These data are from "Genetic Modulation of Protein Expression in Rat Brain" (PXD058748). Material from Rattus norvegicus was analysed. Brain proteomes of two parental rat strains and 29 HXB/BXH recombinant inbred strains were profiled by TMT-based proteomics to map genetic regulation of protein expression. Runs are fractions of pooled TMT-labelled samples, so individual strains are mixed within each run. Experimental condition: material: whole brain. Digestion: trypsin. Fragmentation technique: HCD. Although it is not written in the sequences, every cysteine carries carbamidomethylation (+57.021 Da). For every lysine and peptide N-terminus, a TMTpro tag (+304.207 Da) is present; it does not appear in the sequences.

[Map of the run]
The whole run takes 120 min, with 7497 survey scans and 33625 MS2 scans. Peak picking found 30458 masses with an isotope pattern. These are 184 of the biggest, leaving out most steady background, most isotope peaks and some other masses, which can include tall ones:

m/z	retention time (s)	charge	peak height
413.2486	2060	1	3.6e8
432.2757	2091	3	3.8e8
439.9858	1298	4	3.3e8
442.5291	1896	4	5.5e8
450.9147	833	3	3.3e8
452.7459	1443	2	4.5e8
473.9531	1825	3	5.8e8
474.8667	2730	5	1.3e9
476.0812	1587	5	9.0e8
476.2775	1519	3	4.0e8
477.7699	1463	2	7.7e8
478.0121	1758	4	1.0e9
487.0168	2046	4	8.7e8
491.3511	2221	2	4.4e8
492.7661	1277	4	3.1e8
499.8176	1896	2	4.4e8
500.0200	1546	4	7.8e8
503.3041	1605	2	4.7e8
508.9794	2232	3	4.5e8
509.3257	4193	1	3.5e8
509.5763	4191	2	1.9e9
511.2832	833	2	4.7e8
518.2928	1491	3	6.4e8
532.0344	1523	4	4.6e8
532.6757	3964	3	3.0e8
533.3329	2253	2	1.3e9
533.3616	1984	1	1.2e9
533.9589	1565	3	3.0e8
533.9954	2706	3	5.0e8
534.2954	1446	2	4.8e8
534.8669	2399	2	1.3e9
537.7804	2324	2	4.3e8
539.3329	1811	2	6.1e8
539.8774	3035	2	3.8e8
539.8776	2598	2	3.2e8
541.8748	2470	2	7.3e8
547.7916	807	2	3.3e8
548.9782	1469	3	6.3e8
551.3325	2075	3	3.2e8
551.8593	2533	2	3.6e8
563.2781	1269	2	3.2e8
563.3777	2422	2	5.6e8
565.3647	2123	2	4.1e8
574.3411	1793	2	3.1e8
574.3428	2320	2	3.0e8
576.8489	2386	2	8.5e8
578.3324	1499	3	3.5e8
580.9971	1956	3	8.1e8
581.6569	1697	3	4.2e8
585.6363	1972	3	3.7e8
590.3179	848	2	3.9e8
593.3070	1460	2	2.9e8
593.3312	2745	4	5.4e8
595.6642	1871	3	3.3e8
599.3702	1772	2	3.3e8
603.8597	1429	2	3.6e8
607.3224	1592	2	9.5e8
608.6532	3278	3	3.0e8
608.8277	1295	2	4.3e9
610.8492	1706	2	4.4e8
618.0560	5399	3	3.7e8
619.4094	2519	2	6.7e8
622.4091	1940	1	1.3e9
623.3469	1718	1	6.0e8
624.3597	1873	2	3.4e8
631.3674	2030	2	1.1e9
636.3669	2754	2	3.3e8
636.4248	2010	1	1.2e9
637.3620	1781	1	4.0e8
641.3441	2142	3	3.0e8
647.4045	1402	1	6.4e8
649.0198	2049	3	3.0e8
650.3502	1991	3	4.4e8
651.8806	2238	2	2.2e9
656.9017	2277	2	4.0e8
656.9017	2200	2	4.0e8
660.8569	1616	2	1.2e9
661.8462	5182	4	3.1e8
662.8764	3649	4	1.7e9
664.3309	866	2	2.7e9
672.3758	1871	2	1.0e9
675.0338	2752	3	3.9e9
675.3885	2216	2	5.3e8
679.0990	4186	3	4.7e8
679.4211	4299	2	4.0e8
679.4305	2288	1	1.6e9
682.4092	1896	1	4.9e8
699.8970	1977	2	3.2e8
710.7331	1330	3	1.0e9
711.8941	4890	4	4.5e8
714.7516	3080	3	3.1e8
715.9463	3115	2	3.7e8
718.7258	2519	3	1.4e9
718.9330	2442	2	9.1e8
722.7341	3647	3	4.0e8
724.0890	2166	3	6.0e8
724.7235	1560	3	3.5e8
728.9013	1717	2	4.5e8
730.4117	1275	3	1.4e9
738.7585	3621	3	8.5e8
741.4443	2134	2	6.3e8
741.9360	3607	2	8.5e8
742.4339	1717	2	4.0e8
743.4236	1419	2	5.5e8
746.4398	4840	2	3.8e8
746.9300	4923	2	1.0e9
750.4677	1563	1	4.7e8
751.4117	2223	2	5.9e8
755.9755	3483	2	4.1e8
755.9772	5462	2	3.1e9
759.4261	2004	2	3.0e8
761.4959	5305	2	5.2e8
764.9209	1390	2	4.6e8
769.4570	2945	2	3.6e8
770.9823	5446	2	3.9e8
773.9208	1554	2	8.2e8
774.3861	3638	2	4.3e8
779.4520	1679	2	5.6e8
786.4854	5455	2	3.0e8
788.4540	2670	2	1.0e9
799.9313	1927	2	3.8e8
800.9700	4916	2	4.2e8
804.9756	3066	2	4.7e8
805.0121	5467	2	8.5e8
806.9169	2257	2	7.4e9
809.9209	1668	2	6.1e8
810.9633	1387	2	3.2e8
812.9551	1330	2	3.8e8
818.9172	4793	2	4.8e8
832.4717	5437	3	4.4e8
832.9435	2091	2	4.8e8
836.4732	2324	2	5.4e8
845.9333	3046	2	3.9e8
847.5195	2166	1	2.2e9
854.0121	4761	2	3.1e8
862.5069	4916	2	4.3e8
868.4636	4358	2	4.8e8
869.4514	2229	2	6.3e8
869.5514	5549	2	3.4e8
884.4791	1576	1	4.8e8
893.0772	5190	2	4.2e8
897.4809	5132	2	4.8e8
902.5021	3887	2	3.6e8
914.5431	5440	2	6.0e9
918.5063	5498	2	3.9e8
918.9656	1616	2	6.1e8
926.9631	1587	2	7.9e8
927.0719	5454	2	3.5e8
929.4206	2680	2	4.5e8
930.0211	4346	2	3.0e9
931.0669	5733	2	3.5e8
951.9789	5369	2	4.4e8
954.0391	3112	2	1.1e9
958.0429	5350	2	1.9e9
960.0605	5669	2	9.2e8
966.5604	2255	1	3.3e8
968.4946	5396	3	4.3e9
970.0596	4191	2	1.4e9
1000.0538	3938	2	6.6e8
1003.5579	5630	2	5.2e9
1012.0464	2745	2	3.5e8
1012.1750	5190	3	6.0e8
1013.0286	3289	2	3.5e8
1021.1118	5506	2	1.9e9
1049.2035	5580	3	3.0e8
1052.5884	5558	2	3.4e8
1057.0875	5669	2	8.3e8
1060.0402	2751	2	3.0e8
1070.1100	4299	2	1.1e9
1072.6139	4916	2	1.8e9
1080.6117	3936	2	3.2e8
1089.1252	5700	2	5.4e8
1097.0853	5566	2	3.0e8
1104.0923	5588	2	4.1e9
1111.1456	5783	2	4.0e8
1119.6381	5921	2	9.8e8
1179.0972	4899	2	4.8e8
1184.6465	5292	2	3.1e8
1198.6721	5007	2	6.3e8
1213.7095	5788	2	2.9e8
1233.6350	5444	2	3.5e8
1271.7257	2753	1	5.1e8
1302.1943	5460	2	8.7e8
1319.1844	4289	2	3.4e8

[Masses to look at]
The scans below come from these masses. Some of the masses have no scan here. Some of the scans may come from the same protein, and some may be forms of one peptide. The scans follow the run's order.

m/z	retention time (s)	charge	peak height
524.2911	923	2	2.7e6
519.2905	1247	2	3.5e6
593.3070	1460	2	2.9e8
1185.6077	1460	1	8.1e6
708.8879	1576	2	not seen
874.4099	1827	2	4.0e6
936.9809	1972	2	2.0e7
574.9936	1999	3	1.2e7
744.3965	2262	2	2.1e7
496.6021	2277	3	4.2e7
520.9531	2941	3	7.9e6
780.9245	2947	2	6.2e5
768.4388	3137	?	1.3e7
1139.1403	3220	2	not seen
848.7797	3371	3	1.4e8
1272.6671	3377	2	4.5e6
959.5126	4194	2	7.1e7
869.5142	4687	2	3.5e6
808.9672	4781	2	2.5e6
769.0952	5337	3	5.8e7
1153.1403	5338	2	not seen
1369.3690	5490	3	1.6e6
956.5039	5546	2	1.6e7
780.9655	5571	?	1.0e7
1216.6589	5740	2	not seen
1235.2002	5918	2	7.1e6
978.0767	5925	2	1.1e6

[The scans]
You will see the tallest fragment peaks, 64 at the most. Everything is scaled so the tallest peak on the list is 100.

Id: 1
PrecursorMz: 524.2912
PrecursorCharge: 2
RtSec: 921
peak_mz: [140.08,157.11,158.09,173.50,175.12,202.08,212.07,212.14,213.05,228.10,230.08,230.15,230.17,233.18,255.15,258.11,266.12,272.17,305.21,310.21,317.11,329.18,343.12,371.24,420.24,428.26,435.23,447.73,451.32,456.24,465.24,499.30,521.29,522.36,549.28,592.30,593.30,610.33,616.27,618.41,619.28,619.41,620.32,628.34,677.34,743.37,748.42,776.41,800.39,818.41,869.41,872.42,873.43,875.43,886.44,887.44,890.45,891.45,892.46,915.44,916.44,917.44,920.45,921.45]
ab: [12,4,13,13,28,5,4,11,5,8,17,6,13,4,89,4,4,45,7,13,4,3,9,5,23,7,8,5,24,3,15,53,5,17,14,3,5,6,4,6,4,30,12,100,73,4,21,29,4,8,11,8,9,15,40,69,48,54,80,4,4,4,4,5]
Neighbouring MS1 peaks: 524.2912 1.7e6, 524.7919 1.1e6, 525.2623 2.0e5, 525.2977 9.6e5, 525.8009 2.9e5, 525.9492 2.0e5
Marked peaks:
y6: 628.34
y2-NH3: 255.15
b4: 677.34
y5: 499.30
y2: 272.17
b5: 776.41
y1: 175.12
b1: 420.24
a5: 748.42
b2: 549.28
y1-NH3: 158.09
b3: 620.32
y4: 428.26
intact tag: 305.21
y6-H2O: 610.33
a2: 521.29
y3: 371.24
y1-H2O: 157.11
internal EAG: 258.11
Likeliest peptide: DEAGVPR 99%
Protein: Liprin-alpha-3 (Ppfia3, Q91Z79)

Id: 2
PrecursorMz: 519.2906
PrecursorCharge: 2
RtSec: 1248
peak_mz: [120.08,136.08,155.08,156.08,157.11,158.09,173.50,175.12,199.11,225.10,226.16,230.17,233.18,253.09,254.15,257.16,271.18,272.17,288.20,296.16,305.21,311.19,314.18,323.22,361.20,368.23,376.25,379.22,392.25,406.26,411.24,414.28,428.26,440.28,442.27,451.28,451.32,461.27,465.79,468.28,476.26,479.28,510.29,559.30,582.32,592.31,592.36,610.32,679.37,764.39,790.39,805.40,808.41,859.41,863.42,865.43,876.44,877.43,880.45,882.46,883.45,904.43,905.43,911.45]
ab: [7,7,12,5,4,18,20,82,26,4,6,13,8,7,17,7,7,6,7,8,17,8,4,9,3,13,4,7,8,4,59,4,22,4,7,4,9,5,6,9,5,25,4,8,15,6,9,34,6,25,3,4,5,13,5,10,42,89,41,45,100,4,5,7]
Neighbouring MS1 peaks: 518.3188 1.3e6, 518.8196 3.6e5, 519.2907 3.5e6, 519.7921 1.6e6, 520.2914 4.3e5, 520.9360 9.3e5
Marked peaks:
y1: 175.12
y4-NH3: 411.24
b3: 610.32
b5: 764.39
b2: 479.28
y4: 428.26
y1-NH3: 158.09
intact tag: 305.21
internal PGV: 254.15
a3: 582.32
b1: 392.25
y5: 559.30
y2-NH3: 257.16
b3-H2O: 592.31
b2-H2O: 461.27
y3-NH3: 314.18
y1-H2O: 157.11
a2: 451.28
prec-H2O²⁺: 510.29
Likeliest peptide: SSMPGVR 98%
Protein: Vimentin (Vim, P31000)

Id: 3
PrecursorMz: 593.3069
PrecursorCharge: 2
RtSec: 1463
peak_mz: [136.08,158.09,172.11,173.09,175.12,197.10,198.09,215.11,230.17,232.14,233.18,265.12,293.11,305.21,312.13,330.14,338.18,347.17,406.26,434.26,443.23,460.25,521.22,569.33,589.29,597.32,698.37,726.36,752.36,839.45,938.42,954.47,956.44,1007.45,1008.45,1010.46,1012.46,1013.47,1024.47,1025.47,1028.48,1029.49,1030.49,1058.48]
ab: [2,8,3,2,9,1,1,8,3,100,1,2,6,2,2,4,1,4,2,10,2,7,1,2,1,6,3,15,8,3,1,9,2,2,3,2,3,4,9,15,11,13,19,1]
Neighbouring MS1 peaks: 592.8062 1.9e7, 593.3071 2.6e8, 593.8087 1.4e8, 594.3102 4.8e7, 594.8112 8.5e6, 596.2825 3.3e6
Marked peaks:
y2: 232.14
b3: 726.36
b1: 434.26
y1: 175.12
b5: 954.47
y6: 752.36
y1-NH3: 158.09
y2-NH3: 215.11
y4: 460.25
internal YE: 293.11
b2: 597.32
y3-NH3: 330.14
y3: 347.17
a3: 698.37
b4: 839.45
Imm-Y: 136.08
y4-NH3: 443.23
a1: 406.26
internal YE-CO: 265.12
intact tag: 305.21
a2: 569.33
y5: 589.29
internal YEID: 521.22
Likeliest peptide: EYEIDGR 99%
Protein: Disks large homolog 4 (Dlg4, P31016)

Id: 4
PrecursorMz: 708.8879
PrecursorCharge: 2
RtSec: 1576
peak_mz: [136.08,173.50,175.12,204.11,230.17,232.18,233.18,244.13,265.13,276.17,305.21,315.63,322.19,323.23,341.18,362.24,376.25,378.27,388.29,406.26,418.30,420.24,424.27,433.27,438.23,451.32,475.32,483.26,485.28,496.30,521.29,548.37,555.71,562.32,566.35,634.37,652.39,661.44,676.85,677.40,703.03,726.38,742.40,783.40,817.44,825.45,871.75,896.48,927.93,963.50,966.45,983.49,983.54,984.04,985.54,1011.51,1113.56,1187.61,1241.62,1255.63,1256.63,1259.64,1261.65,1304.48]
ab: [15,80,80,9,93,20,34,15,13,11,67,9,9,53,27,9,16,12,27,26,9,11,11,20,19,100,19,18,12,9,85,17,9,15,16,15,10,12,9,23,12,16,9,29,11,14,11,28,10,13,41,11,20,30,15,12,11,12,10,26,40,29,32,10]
Marked peaks:
y1: 451.32
b2: 521.29
intact tag: 305.21
b6: 966.45
y4: 783.40
y5: 896.48
b1: 406.26
y2: 566.35
y3: 726.38
b3: 634.37
y6: 1011.51
a1: 378.27
Likeliest peptide: TDLGCDK 99%
Protein: RAS p21 protein activator 4 (Rasa4, D3ZQH9)

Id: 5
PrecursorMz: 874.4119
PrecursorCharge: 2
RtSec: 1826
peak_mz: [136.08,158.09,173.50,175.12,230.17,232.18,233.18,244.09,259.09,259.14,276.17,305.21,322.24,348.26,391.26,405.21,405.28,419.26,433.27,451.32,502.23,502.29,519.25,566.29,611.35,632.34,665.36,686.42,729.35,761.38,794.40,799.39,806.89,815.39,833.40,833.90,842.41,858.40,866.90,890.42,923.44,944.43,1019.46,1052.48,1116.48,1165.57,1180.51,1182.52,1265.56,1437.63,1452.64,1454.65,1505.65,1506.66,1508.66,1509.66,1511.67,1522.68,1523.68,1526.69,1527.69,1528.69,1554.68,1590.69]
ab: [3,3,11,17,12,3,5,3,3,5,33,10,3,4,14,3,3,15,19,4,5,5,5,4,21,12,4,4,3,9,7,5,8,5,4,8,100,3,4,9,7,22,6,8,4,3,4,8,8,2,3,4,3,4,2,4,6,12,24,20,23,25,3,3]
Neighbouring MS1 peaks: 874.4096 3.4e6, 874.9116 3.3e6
Marked peaks:
prec-CH4SO²⁺: 842.41
y2: 276.17
y1: 175.12
b1: 419.26
a1: 391.26
y5: 632.34
intact tag: 305.21
y7: 890.42
y6: 761.38
b6-CH4SO: 1052.48
y10-CH4SO: 1265.56
y9: 1182.52
b5-CH4SO: 923.44
b4-CH4SO: 794.40
y8: 1019.46
y2-NH3: 259.14
y4-NH3: 502.23
b2-CH4SO: 502.29
y4: 519.25
b6: 1116.48
b9-H2O: 1454.65
b2: 566.29
b3-CH4SO: 665.36
y3: 405.21
y1-NH3: 158.09
b4: 858.40
Imm-Y: 136.08
b7-CH4SO: 1165.57
b3: 729.35
Likeliest peptide: NM[+15.9949]YEEEINETR 99%
Protein: Lamin-B1 (Lmnb1, P70615)

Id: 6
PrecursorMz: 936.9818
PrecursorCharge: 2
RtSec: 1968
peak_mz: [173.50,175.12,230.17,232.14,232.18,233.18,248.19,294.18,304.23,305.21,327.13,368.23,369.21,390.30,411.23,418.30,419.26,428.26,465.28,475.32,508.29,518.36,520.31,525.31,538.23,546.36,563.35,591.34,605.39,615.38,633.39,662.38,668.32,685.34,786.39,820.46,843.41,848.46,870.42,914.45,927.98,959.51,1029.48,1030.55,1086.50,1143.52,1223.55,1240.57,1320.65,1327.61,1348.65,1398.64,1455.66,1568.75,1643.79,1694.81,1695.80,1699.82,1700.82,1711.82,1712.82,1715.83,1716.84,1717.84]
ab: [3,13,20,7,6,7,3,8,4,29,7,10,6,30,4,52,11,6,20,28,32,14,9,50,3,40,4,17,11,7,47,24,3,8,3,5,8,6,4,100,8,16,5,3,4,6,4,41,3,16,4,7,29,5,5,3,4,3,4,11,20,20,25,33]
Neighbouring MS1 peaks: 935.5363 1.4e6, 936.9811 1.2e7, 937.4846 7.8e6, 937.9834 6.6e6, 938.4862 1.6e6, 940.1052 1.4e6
Marked peaks:
y9: 914.45
b1: 418.30
y5: 525.31
b4: 633.39
y13: 1240.57
b3: 546.36
y5-NH3: 508.29
a1: 390.30
y16: 1455.66
intact tag: 305.21
b2: 475.32
b8: 959.51
y14: 1327.61
a3: 518.36
y1: 175.12
a4: 605.39
prec-H2O²⁺: 927.98
y6: 685.34
internal PPV: 294.18
y8: 843.41
internal PGGD: 327.13
y2: 232.14
b4-H2O: 615.38
y15: 1398.64
y4: 428.26
y12: 1143.52
y10: 1029.48
b12: 1348.65
y11: 1086.50
y4-NH3: 411.23
y13-NH3: 1223.55
b9: 1030.55
y7: 786.39
a12: 1320.65
y6-NH3: 668.32
Likeliest peptide: LGASPGGDAGTCPPVGR 99%
Protein: Cortactin-binding protein 2 (Cttnbp2, Q2IBD4)

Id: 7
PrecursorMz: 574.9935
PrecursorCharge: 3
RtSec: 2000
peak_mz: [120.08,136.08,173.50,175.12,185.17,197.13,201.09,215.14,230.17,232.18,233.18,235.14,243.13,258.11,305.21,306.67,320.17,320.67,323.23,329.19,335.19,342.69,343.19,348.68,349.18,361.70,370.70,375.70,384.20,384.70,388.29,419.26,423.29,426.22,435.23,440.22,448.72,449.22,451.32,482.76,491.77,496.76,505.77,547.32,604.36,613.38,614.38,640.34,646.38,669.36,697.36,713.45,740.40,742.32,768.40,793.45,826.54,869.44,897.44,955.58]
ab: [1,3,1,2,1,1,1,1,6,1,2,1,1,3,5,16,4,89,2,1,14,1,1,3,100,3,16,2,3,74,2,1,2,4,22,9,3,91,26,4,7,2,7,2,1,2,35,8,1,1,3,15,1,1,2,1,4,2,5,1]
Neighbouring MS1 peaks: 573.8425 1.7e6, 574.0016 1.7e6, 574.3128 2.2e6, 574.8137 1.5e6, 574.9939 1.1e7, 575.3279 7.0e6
Marked peaks:
y2: 614.38
y1: 451.32
y3: 713.45
intact tag: 305.21
y4: 826.54
Imm-Y: 136.08
y5: 955.58
Imm-F: 120.08
Likeliest peptide: SDFNEIVYK 90%
Protein: Transmembrane protein 117 (Tmem117, F1LWX9)

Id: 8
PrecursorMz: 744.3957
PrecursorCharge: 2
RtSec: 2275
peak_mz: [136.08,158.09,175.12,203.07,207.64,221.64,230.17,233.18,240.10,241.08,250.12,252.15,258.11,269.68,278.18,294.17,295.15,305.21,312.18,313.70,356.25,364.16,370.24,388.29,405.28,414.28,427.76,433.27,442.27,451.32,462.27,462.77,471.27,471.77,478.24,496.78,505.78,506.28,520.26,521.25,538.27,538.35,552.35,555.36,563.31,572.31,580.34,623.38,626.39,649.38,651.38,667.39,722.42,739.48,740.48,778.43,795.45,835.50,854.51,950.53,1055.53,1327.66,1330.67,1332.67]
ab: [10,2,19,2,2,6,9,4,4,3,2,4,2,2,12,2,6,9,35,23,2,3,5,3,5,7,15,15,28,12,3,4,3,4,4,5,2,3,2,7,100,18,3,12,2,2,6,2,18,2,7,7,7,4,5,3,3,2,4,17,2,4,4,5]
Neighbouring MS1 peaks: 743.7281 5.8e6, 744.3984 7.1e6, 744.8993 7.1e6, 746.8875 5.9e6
Marked peaks:
y4: 538.27
y2: 312.18
y1: 175.12
b6: 950.53
b1: 433.27
intact tag: 305.21
b4: 722.42
y4-NH3: 521.25
b3: 651.38
y2-NH3: 295.15
b2: 580.34
a1: 405.28
internal PEH: 364.16
a2: 552.35
y2-H2O: 294.17
b5: 835.50
y9: 1055.53
a3: 623.38
y4-H2O: 520.26
y1-NH3: 158.09
Likeliest peptide: QFAALDPEHR 90%
Protein: PHD finger protein 24 (Phf24, A0A8I6GMB9)
Likely co-fragmented peptide: HLAIDSSNYEQESK [z=3] - y1 451.32, y2 538.35, b2 555.36, b3 626.39, y3 667.39, b4 739.48, y4 795.45, b5 854.51

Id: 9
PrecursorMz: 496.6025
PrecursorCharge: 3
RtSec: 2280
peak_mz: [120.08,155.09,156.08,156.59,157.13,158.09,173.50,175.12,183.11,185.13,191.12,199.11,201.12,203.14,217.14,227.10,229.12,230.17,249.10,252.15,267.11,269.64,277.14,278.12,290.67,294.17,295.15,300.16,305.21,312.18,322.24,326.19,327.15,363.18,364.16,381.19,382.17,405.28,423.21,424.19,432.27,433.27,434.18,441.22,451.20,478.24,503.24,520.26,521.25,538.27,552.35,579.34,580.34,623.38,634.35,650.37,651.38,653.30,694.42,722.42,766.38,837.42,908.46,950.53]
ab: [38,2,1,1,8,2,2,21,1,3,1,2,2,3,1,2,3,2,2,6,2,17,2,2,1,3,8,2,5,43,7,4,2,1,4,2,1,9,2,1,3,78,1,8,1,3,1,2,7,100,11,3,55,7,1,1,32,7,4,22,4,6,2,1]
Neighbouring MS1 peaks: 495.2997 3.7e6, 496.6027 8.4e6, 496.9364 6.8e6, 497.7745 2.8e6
Same neutral mass as scan 8, in a different charge state and at about the same time. Shared peaks include scan 8's b1, b2, b3, b4, b6, y1, y2 and y4.
Marked peaks:
y4: 538.27
b1: 433.27
b2: 580.34
y2: 312.18
Imm-F: 120.08
b3: 651.38
b4: 722.42
y1: 175.12
y4²⁺: 269.64
a2: 552.35
a1: 405.28
y3: 441.22
internal AL-CO: 157.13
y2-NH3: 295.15
y5: 653.30
y4-NH3: 521.25
a3: 623.38
y7: 837.42
intact tag: 305.21
y6: 766.38
a4: 694.42
internal PEH: 364.16
internal AL: 185.13
y2-H2O: 294.17
internal LD: 229.12
y1-NH3: 158.09
y5²⁺: 327.15
internal EH-H2O: 249.10
internal LD-CO: 201.12
internal PE-CO: 199.11
internal PE: 227.10
y4-H2O: 520.26
internal EH: 267.11
y3-H2O: 423.21
y8: 908.46
internal ALD: 300.16
y2²⁺: 156.59
b3-NH3: 634.35
y3-NH3: 424.19
b6: 950.53
Likeliest peptide: QFAALDPEHR 99%
Protein: PHD finger protein 24 (Phf24, A0A8I6GMB9)

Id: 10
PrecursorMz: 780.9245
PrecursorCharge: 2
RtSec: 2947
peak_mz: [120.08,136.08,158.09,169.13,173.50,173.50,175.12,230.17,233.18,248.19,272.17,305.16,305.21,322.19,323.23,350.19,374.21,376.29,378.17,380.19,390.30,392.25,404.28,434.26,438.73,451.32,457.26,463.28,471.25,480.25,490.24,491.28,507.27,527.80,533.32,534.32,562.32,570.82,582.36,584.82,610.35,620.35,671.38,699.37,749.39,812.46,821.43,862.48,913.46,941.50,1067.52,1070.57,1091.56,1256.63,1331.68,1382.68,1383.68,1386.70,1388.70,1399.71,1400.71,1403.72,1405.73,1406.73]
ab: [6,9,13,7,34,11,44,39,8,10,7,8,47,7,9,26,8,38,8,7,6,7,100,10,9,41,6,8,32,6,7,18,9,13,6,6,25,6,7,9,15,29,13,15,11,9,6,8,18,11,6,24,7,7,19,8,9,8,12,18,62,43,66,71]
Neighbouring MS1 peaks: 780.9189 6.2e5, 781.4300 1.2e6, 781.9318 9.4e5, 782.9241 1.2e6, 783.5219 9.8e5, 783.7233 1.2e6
Marked peaks:
intact tag: 305.21
y1: 175.12
b6²⁺: 471.25
y5: 620.35
b3: 562.32
y9: 1070.57
b2: 491.28
b4: 699.37
a4: 671.38
y1-NH3: 158.09
b7²⁺: 527.80
y6: 749.39
b6: 941.50
b5: 812.46
b8²⁺: 584.82
y4: 507.27
y2-NH3: 305.16
y7: 862.48
a2: 463.28
y4-NH3: 490.24
y2: 322.19
internal HLE: 380.19
Imm-F: 120.08
a3: 534.32
Likeliest peptide: GEAHLELNAFR 99%
Protein: Phospholipid-transporting ATPase (Atp9a, A0A8I6GI47)

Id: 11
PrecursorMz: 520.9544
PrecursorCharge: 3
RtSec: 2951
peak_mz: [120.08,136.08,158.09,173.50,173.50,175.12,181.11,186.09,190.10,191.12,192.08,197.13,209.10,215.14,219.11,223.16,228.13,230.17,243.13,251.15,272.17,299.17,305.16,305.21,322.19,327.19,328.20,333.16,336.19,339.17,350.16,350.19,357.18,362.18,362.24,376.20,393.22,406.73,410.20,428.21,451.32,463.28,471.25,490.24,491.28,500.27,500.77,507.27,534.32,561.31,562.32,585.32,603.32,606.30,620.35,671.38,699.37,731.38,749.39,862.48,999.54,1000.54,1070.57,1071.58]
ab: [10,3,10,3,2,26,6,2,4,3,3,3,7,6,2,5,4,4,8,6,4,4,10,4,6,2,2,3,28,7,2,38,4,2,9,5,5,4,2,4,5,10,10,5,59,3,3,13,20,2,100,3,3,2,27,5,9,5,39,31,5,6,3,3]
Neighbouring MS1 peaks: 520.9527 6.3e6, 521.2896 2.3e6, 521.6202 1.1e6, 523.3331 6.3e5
The same neutral mass as scan 10, in a different charge state and at about the same time. The peaks in common include scan 10's b6²⁺, y1, y2, y4, y5, y6, y7 and y9.
Marked peaks:
b3: 562.32
b2: 491.28
y6: 749.39
b4²⁺: 350.19
y7: 862.48
y5: 620.35
y1: 175.12
a3: 534.32
y4: 507.27
y1-NH3: 158.09
b6²⁺: 471.25
y2-NH3: 305.16
Imm-F: 120.08
a2: 463.28
b4: 699.37
b1: 362.24
internal LE: 243.13
internal AH: 209.10
internal ELN-H2O: 339.17
internal LE-CO: 215.14
y2: 322.19
y8 M+1: 1000.54
internal HL: 251.15
internal AH-CO: 181.11
y4-NH3: 490.24
internal HL-CO: 223.16
y6-H2O: 731.38
y3: 393.22
y8: 999.54
y3-NH3: 376.20
a4: 671.38
internal LNA: 299.17
internal ELNA: 428.21
internal ELN: 357.18
b5²⁺: 406.73
internal LN: 228.13
intact tag: 305.21
y8²⁺ M+1: 500.77
internal NAF: 333.16
y8²⁺: 500.27
y9 M+1: 1071.58
internal AF-CO: 191.12
y9: 1070.57
y5-NH3: 603.32
internal AF: 219.11
internal NA: 186.09
Likeliest peptide: GEAHLELNAFR 99%
Protein: Phospholipid-transporting ATPase (Atp9a, A0A8I6GI47)

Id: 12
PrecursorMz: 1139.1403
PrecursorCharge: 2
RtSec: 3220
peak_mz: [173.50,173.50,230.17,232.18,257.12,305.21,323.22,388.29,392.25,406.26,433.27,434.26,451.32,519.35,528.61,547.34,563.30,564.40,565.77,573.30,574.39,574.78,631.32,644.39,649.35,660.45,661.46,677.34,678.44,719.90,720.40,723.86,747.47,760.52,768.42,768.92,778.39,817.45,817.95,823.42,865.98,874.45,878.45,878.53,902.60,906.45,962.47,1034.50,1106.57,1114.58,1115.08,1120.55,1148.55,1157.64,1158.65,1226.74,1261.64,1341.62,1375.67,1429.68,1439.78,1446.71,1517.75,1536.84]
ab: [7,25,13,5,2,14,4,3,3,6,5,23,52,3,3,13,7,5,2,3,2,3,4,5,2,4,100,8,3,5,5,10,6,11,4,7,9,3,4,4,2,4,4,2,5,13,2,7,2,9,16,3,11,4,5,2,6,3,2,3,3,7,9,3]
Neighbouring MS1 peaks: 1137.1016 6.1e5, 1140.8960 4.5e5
Marked peaks:
y3: 661.46
y1: 451.32
b1: 434.26
intact tag: 305.21
b5: 906.45
b7: 1148.55
y4: 760.52
b11: 1517.75
b4: 778.39
b3: 677.34
b6: 1034.50
b10: 1446.71
b2: 563.30
a1: 406.26
b8: 1261.64
y2: 564.40
y6: 902.60
a5: 878.45
a7: 1120.55
b10-NH3: 1429.68
a3: 649.35
b9: 1375.67
internal QQ: 257.12
y9-NH3: 1226.74
Likeliest peptide: EENTQQNLNAAVPIK 99%
Protein: FK506-binding protein-like (Fkbpl, Q6MG81)

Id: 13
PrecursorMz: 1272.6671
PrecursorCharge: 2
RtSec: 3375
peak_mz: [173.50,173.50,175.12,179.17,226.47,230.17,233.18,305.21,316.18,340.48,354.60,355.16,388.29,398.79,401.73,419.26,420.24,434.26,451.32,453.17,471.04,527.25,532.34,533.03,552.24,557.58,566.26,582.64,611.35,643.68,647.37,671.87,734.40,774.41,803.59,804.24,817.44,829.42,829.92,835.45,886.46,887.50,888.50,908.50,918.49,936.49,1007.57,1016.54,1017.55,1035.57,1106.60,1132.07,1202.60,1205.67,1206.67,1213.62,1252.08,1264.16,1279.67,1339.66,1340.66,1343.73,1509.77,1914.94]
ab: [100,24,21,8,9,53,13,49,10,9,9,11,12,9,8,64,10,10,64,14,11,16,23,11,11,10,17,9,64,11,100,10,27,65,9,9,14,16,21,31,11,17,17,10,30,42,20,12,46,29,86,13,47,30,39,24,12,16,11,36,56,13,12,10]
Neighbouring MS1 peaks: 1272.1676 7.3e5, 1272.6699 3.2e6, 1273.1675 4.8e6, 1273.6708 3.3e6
Marked peaks:
b3: 647.37
b8: 1106.60
y3: 774.41
y2: 611.35
b1: 419.26
y1: 451.32
y8 M+1: 1340.66
intact tag: 305.21
y7: 1202.60
b7-H2O: 1017.55
b6: 936.49
b9 M+1: 1206.67
y8: 1339.66
b5: 835.45
b9: 1205.67
b6-H2O: 918.49
b7: 1035.57
b4: 734.40
b2: 532.34
b13²⁺ M+1: 829.92
a7: 1007.57
y4 M+1: 888.50
y4: 887.50
b13²⁺: 829.42
prec-NH3²⁺: 1264.16
b5-H2O: 817.44
internal HGEE: 453.17
y5: 1016.54
y10: 1509.77
b10²⁺: 671.87
a6: 908.50
Likeliest peptide: NLDSTTVAVHGEEIYCK 99%
Protein: Cysteine and glycine-rich protein 1 (Csrp1, P47875)

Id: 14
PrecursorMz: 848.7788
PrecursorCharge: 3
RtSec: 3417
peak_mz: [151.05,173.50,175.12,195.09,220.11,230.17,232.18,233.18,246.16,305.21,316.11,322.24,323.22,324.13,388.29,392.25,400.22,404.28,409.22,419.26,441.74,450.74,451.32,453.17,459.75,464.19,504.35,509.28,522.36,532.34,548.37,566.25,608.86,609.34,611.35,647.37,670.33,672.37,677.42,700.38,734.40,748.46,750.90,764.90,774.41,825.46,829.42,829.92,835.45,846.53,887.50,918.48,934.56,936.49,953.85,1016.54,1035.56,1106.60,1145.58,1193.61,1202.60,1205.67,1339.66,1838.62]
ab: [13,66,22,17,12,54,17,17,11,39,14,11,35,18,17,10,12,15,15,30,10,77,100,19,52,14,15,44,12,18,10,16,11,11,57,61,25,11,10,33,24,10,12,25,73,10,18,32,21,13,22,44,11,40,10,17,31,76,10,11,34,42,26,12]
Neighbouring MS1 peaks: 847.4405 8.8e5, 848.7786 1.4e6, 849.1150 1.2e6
The same neutral mass as scan 13, in a different charge state. Recurring here: that scan's b13²⁺, y1, y2, y3, y4, y5, y7 and y8.
Marked peaks:
y1: 451.32
b8: 1106.60
y3: 774.41
b3: 647.37
y2: 611.35
b6-H2O: 918.48
b9: 1205.67
b6: 936.49
intact tag: 305.21
y7: 1202.60
b11²⁺: 700.38
b13²⁺ M+1: 829.92
b7: 1035.56
b1: 419.26
y8: 1339.66
b12²⁺: 764.90
y8²⁺: 670.33
b4: 734.40
y4: 887.50
b5: 835.45
internal HGEE: 453.17
b13²⁺: 829.42
internal HGE: 324.13
b2: 532.34
y5: 1016.54
internal HG: 195.09
a2: 504.35
internal GEE: 316.11
y6: 1145.58
Likeliest peptide: NLDSTTVAVHGEEIYCK 99%
Protein: Cysteine and glycine-rich protein 1 (Csrp1, P47875)

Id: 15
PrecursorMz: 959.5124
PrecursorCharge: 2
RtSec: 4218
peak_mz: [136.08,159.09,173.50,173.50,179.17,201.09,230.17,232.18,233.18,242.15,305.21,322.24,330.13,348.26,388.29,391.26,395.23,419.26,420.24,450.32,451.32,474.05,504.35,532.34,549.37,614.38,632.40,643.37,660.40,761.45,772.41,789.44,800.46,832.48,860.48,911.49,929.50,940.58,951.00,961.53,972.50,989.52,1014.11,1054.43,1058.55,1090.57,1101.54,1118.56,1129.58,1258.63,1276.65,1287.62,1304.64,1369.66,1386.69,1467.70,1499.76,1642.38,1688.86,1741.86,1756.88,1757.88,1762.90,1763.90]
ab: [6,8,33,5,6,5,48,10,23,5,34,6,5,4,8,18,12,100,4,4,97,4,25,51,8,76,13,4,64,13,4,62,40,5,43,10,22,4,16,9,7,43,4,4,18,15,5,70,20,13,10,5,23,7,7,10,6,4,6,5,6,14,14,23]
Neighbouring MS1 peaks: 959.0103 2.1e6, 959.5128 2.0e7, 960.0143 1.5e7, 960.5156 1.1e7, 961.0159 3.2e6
Marked peaks:
b1: 419.26
y1: 451.32
y2: 614.38
b7: 1118.56
b3: 660.40
b4: 789.44
b2: 532.34
b6: 989.52
b5: 860.48
y3: 800.46
intact tag: 305.21
a2: 504.35
b8: 1304.64
y4: 929.50
y6: 1129.58
y5: 1058.55
a1: 391.26
prec-NH3²⁺: 951.00
a7: 1090.57
y7: 1258.63
a3: 632.40
a4: 761.45
b9: 1467.70
y4-H2O: 911.49
a8: 1276.65
a6: 961.53
Imm-W: 159.09
y8: 1386.69
b6-NH3: 972.50
y8-NH3: 1369.66
Imm-Y: 136.08
y9: 1499.76
b7-NH3: 1101.54
internal EAE: 330.13
internal EA: 201.09
a5: 832.48
internal LQ: 242.15
b8-NH3: 1287.62
b3-NH3: 643.37
b4-NH3: 772.41
Likeliest peptide: NLQEAEEWYK 99%
Protein: Vimentin (Vim, P31000) (or a close relative)

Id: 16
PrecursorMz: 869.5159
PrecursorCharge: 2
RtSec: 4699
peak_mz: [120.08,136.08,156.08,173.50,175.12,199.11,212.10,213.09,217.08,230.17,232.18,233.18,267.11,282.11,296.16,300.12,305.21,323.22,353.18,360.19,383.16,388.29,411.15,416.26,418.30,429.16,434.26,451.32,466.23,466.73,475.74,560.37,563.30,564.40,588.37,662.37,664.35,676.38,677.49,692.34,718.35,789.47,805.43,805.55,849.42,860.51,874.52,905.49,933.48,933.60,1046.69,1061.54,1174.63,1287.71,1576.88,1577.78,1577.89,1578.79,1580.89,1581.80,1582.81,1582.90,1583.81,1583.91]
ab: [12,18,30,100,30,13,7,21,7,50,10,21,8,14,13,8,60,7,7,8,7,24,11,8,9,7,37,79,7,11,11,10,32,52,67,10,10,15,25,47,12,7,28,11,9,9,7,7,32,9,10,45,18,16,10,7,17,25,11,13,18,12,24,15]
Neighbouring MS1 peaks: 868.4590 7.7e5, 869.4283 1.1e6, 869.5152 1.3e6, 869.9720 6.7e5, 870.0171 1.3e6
Marked peaks:
y1: 451.32
y7²⁺: 588.37
intact tag: 305.21
y2: 564.40
b3: 692.34
b6: 1061.54
b1: 434.26
b2: 563.30
b5: 933.48
b4: 805.43
y3: 677.49
b7: 1174.63
b8: 1287.71
y4: 805.55
a3: 664.35
y6: 1046.69
y5: 933.60
prec-H2O²⁺: 860.51
a5: 905.49
Likeliest peptide: EEELQQILK 99%
Protein: CDK-activating kinase assembly factor MAT1 (Mnat1, A6HC54)

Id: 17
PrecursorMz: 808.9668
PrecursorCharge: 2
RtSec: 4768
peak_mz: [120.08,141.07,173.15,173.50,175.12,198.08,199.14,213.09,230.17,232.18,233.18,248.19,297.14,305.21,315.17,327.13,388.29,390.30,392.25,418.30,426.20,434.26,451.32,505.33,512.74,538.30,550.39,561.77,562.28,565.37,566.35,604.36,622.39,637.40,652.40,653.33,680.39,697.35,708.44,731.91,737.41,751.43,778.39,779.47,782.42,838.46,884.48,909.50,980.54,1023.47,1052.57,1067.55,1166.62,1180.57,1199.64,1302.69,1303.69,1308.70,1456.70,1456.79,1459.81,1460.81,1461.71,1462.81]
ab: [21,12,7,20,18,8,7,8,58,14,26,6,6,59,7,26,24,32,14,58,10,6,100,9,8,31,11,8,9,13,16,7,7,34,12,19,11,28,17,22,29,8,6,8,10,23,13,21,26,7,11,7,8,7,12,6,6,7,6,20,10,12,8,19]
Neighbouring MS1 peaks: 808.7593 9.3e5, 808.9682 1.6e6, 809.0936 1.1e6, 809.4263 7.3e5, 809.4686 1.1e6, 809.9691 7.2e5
Marked peaks:
y1: 451.32
intact tag: 305.21
b1: 418.30
y2: 637.40
a1: 390.30
b7: 980.54
b5: 838.46
Imm-F: 120.08
b6: 909.50
y3: 708.44
b2: 565.37
y8: 1199.64
y7: 1052.57
b8: 1166.62
y4: 779.47
b3: 622.39
Likeliest peptide: IFGSEAAWK 99%
Protein: Very long-chain specific acyl-CoA dehydrogenase, mitochondrial (Acadvl, P45953)

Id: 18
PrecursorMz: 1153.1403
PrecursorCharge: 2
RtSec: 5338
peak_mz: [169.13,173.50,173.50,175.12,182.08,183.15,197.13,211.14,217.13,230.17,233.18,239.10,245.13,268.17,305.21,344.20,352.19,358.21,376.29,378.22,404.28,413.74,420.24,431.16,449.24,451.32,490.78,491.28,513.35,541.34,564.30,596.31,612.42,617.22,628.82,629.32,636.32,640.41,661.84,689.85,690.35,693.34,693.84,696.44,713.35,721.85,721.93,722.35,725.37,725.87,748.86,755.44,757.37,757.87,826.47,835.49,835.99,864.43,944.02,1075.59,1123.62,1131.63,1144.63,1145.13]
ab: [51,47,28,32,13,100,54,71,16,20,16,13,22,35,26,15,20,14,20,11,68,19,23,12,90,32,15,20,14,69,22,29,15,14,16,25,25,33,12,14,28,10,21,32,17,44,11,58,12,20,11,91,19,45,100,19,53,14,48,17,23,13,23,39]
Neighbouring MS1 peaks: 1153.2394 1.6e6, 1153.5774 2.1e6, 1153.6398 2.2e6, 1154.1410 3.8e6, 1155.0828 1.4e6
Marked peaks:
y14-H2O²⁺: 826.47
prec-NH3²⁺ M+1: 1145.13
y6: 696.44
y1: 175.12
intact tag: 305.21
b3: 636.32
b1: 420.24
prec-NH3²⁺: 1144.63
y14²⁺: 835.49
b5: 864.43
Likeliest peptide: DTDVEYLEIARPPLTLR 90%
Protein: Leucine-rich glioma-inactivated protein 1 (Lgi1, Q8K4Y5)

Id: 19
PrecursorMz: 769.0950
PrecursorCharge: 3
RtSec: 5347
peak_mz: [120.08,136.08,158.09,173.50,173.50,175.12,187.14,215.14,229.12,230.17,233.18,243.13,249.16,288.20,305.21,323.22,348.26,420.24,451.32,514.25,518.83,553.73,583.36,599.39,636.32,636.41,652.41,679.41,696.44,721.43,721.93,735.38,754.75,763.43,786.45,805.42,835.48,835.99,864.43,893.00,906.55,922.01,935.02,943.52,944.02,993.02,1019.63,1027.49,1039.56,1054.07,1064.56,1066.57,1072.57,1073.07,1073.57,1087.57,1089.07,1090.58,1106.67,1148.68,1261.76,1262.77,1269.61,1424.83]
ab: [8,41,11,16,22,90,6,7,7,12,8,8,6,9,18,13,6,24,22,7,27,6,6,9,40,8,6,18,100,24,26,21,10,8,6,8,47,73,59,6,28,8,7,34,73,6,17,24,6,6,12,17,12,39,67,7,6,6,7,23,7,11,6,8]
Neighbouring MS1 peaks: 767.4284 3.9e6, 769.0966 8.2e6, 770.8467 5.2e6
Same neutral mass as scan 18, in a different charge state and at about the same time. The peaks in common include that scan's b1, b3, b5, y1, y6 and y14²⁺.
Marked peaks:
y6: 696.44
y1: 175.12
y14²⁺ M+1: 835.99
y16²⁺ M+1: 944.02
b5: 864.43
y14²⁺: 835.48
Imm-Y: 136.08
b3: 636.32
y16²⁺: 943.52
y8-NH3: 906.55
y9²⁺: 518.83
y12²⁺ M+1: 721.93
b6: 1027.49
y12²⁺: 721.43
b1: 420.24
y10-NH3: 1148.68
b4: 735.38
intact tag: 305.21
y6-NH3: 679.41
y9-NH3: 1019.63
y11-NH3 M+1: 1262.77
y1-NH3: 158.09
y5: 599.39
y2: 288.20
internal LE: 243.13
b11²⁺: 805.42
y12-NH3: 1424.83
internal VE: 229.12
internal LT: 215.14
y11-NH3: 1261.76
y16-NH3²⁺: 935.02
y15²⁺: 893.00
b8: 1269.61
internal LT-CO: 187.14
y10²⁺: 583.36
Likeliest peptide: DTDVEYLEIARPPLTLR 99%
Protein: Leucine-rich glioma-inactivated protein 1 (Lgi1, Q8K4Y5)

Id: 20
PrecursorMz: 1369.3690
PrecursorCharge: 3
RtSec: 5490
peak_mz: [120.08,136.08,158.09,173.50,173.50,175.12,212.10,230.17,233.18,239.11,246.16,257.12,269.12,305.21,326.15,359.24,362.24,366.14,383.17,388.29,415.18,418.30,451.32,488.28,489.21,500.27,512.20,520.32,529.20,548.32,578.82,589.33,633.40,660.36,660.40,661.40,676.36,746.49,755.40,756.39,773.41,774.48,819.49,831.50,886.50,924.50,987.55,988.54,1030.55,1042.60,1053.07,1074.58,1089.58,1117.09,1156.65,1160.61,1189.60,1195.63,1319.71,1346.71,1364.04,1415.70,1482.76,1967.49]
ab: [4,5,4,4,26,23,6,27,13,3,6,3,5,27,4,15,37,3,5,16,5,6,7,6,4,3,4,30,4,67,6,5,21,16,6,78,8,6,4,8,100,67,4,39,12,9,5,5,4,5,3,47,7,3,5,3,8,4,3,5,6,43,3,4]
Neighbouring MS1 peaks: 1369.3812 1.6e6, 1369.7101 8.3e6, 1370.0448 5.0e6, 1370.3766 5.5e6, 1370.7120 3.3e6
Marked peaks:
y7: 773.41
b3: 661.40
b2: 548.32
b4: 774.48
y10: 1074.58
y13: 1415.70
b5: 831.50
b1: 362.24
a2: 520.32
intact tag: 305.21
y1: 175.12
a3: 633.40
y3: 359.24
y8: 886.50
y14²⁺: 924.50
y11: 1189.60
y7-NH3: 756.39
y6: 676.36
y4: 488.28
internal PN: 212.10
a4: 746.49
y2: 246.16
y5: 589.33
b7: 1042.60
internal GPN: 269.12
y15²⁺: 988.54
internal GPNN: 383.17
Imm-Y: 136.08
b8: 1156.65
y9: 987.55
internal PSTE: 415.18
y1-NH3: 158.09
internal PNNY: 489.21
y7-H2O: 755.40
internal PNN: 326.15
y19²⁺: 1195.63
Imm-F: 120.08
internal QQ: 257.12
b9: 1319.71
b10: 1482.76
Likeliest peptide: GWLLGPNNYYSFASQQQKPEDSTIPSTELAR 99%
Protein: 26S proteasome non-ATPase regulatory subunit 8 (Psmd8, F1LMQ3)

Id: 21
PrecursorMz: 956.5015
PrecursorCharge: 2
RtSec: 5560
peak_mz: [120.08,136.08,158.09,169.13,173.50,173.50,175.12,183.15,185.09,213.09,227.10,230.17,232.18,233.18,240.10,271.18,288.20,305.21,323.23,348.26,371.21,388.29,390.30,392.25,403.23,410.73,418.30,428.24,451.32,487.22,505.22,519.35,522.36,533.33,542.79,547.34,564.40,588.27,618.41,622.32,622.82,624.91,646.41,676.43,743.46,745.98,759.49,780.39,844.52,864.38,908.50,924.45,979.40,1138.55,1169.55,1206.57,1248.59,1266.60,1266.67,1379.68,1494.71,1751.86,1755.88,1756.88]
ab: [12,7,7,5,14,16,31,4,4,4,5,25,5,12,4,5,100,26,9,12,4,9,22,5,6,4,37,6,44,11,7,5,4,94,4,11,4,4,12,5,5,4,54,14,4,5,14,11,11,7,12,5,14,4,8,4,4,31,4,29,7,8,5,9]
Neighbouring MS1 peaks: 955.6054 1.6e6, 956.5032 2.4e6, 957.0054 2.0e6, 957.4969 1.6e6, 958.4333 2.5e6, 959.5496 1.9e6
Marked peaks:
y2: 288.20
b2: 533.33
b3: 646.41
b1: 418.30
y10: 1266.60
y1: 175.12
y11: 1379.68
intact tag: 305.21
a1: 390.30
a3: 618.41
Imm-F: 120.08
internal PPYE: 487.22
y6: 780.39
y9: 1169.55
y12: 1494.71
y1-NH3: 158.09
Imm-Y: 136.08
y3: 403.23
y2-NH3: 271.18
b4: 743.46
y10-H2O: 1248.59
internal PPYET: 588.27
Likeliest peptide: LDLPPYETFEDLR 99%
Protein: HECT-type E3 ubiquitin transferase (Nedd4l, A0A0G2JUY1)

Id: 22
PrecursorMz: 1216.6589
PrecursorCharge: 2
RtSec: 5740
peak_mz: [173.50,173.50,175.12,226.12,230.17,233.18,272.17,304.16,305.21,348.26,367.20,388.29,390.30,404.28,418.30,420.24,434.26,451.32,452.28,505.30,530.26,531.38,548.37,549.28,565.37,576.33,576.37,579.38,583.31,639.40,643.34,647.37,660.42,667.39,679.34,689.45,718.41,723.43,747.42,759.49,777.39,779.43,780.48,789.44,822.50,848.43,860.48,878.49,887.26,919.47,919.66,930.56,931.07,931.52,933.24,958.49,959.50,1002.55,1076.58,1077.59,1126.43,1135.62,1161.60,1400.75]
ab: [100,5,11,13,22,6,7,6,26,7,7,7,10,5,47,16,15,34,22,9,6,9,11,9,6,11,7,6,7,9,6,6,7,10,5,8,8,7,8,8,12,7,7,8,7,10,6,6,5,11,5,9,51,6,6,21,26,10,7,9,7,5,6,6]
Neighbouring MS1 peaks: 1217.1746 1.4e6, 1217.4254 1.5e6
Marked peaks:
y1: 451.32
intact tag: 305.21
b1: 434.26
b4: 777.39
b6: 919.47
y3: 667.39
b5: 848.43
b2: 549.28
y4: 780.48
b8: 1161.60
y9: 1400.75
Likeliest peptide: EDIDAAIETYNLLSEK 99%
Protein: Ribonucleoside-diphosphate reductase (Rrm1, A0A8I5Y915)

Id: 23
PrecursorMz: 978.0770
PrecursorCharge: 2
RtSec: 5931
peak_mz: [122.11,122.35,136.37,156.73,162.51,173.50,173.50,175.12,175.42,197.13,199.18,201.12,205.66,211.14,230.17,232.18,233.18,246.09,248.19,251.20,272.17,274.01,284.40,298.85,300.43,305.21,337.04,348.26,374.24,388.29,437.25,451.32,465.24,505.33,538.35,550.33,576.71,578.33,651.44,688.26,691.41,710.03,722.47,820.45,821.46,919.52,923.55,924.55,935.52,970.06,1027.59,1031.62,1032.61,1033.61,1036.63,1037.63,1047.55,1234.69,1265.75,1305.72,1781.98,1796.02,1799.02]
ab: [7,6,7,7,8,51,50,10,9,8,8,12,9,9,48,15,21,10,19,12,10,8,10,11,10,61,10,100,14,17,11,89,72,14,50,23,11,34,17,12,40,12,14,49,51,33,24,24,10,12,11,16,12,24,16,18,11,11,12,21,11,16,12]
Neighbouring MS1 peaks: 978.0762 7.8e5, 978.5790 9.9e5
Marked peaks:
y1: 451.32
b1: 465.24
intact tag: 305.21
b4 M+1: 821.46
y2: 538.35
b4: 820.45
b3: 691.41
b2: 578.33
b5: 919.52
y6 M+1: 924.55
y6: 923.55
a2: 550.33
y7 M+1: 1037.63
y3: 651.44
y7: 1036.63
y4: 722.47
b6: 1032.61
a1: 437.25
Likeliest peptide: CIIEVLSNALSK 99%
Protein: Secretogranin-1 (Chgb, O35314)

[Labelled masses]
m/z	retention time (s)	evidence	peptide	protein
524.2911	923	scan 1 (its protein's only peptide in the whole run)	DEAGVPR	Ppfia3 (rests on one peptide)
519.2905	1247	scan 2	SSMPGVR	Vim
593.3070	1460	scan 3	EYEIDGR	Dlg4
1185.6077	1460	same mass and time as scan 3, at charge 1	EYEIDGR	Dlg4
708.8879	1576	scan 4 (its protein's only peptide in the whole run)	TDLGCDK	Rasa4 (rests on one peptide)
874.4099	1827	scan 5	NM[+15.9949]YEEEINETR	Lmnb1
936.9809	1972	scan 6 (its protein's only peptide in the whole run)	LGASPGGDAGTCPPVGR	Cttnbp2 (rests on one peptide)
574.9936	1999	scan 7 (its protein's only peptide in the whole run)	SDFNEIVYK	Tmem117 (rests on one peptide)
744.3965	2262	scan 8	QFAALDPEHR	Phf24
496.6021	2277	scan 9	QFAALDPEHR	Phf24
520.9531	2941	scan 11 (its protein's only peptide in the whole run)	GEAHLELNAFR	Atp9a (rests on one peptide)
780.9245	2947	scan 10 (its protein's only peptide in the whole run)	GEAHLELNAFR	Atp9a (rests on one peptide)
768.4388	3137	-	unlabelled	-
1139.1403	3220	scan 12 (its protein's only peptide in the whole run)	EENTQQNLNAAVPIK	Fkbpl (rests on one peptide)
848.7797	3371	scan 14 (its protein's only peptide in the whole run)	NLDSTTVAVHGEEIYCK	Csrp1 (rests on one peptide)
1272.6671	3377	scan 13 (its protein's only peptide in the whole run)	NLDSTTVAVHGEEIYCK	Csrp1 (rests on one peptide)
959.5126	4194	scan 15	NLQEAEEWYK	Vim (or a close relative)
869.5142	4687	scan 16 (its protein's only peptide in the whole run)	EEELQQILK	Mnat1 (rests on one peptide)
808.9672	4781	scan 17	IFGSEAAWK	Acadvl
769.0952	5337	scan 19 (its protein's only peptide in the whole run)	DTDVEYLEIARPPLTLR	Lgi1 (rests on one peptide)
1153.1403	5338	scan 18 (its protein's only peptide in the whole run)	DTDVEYLEIARPPLTLR	Lgi1 (rests on one peptide)
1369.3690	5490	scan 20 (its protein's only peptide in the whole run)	GWLLGPNNYYSFASQQQKPEDSTIPSTELAR	Psmd8 (rests on one peptide)
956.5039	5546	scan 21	LDLPPYETFEDLR	Nedd4l
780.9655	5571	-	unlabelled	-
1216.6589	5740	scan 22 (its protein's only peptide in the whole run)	EDIDAAIETYNLLSEK	Rrm1 (rests on one peptide)
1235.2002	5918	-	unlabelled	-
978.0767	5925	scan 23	CIIEVLSNALSK	Chgb

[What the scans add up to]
- Scans 2 and 15: 2 peptides of Vimentin (Vim, P31000). These scans cover residues 72-78 and 283-292 of its 466 residues. 1 of the peptides could also come from a close relative.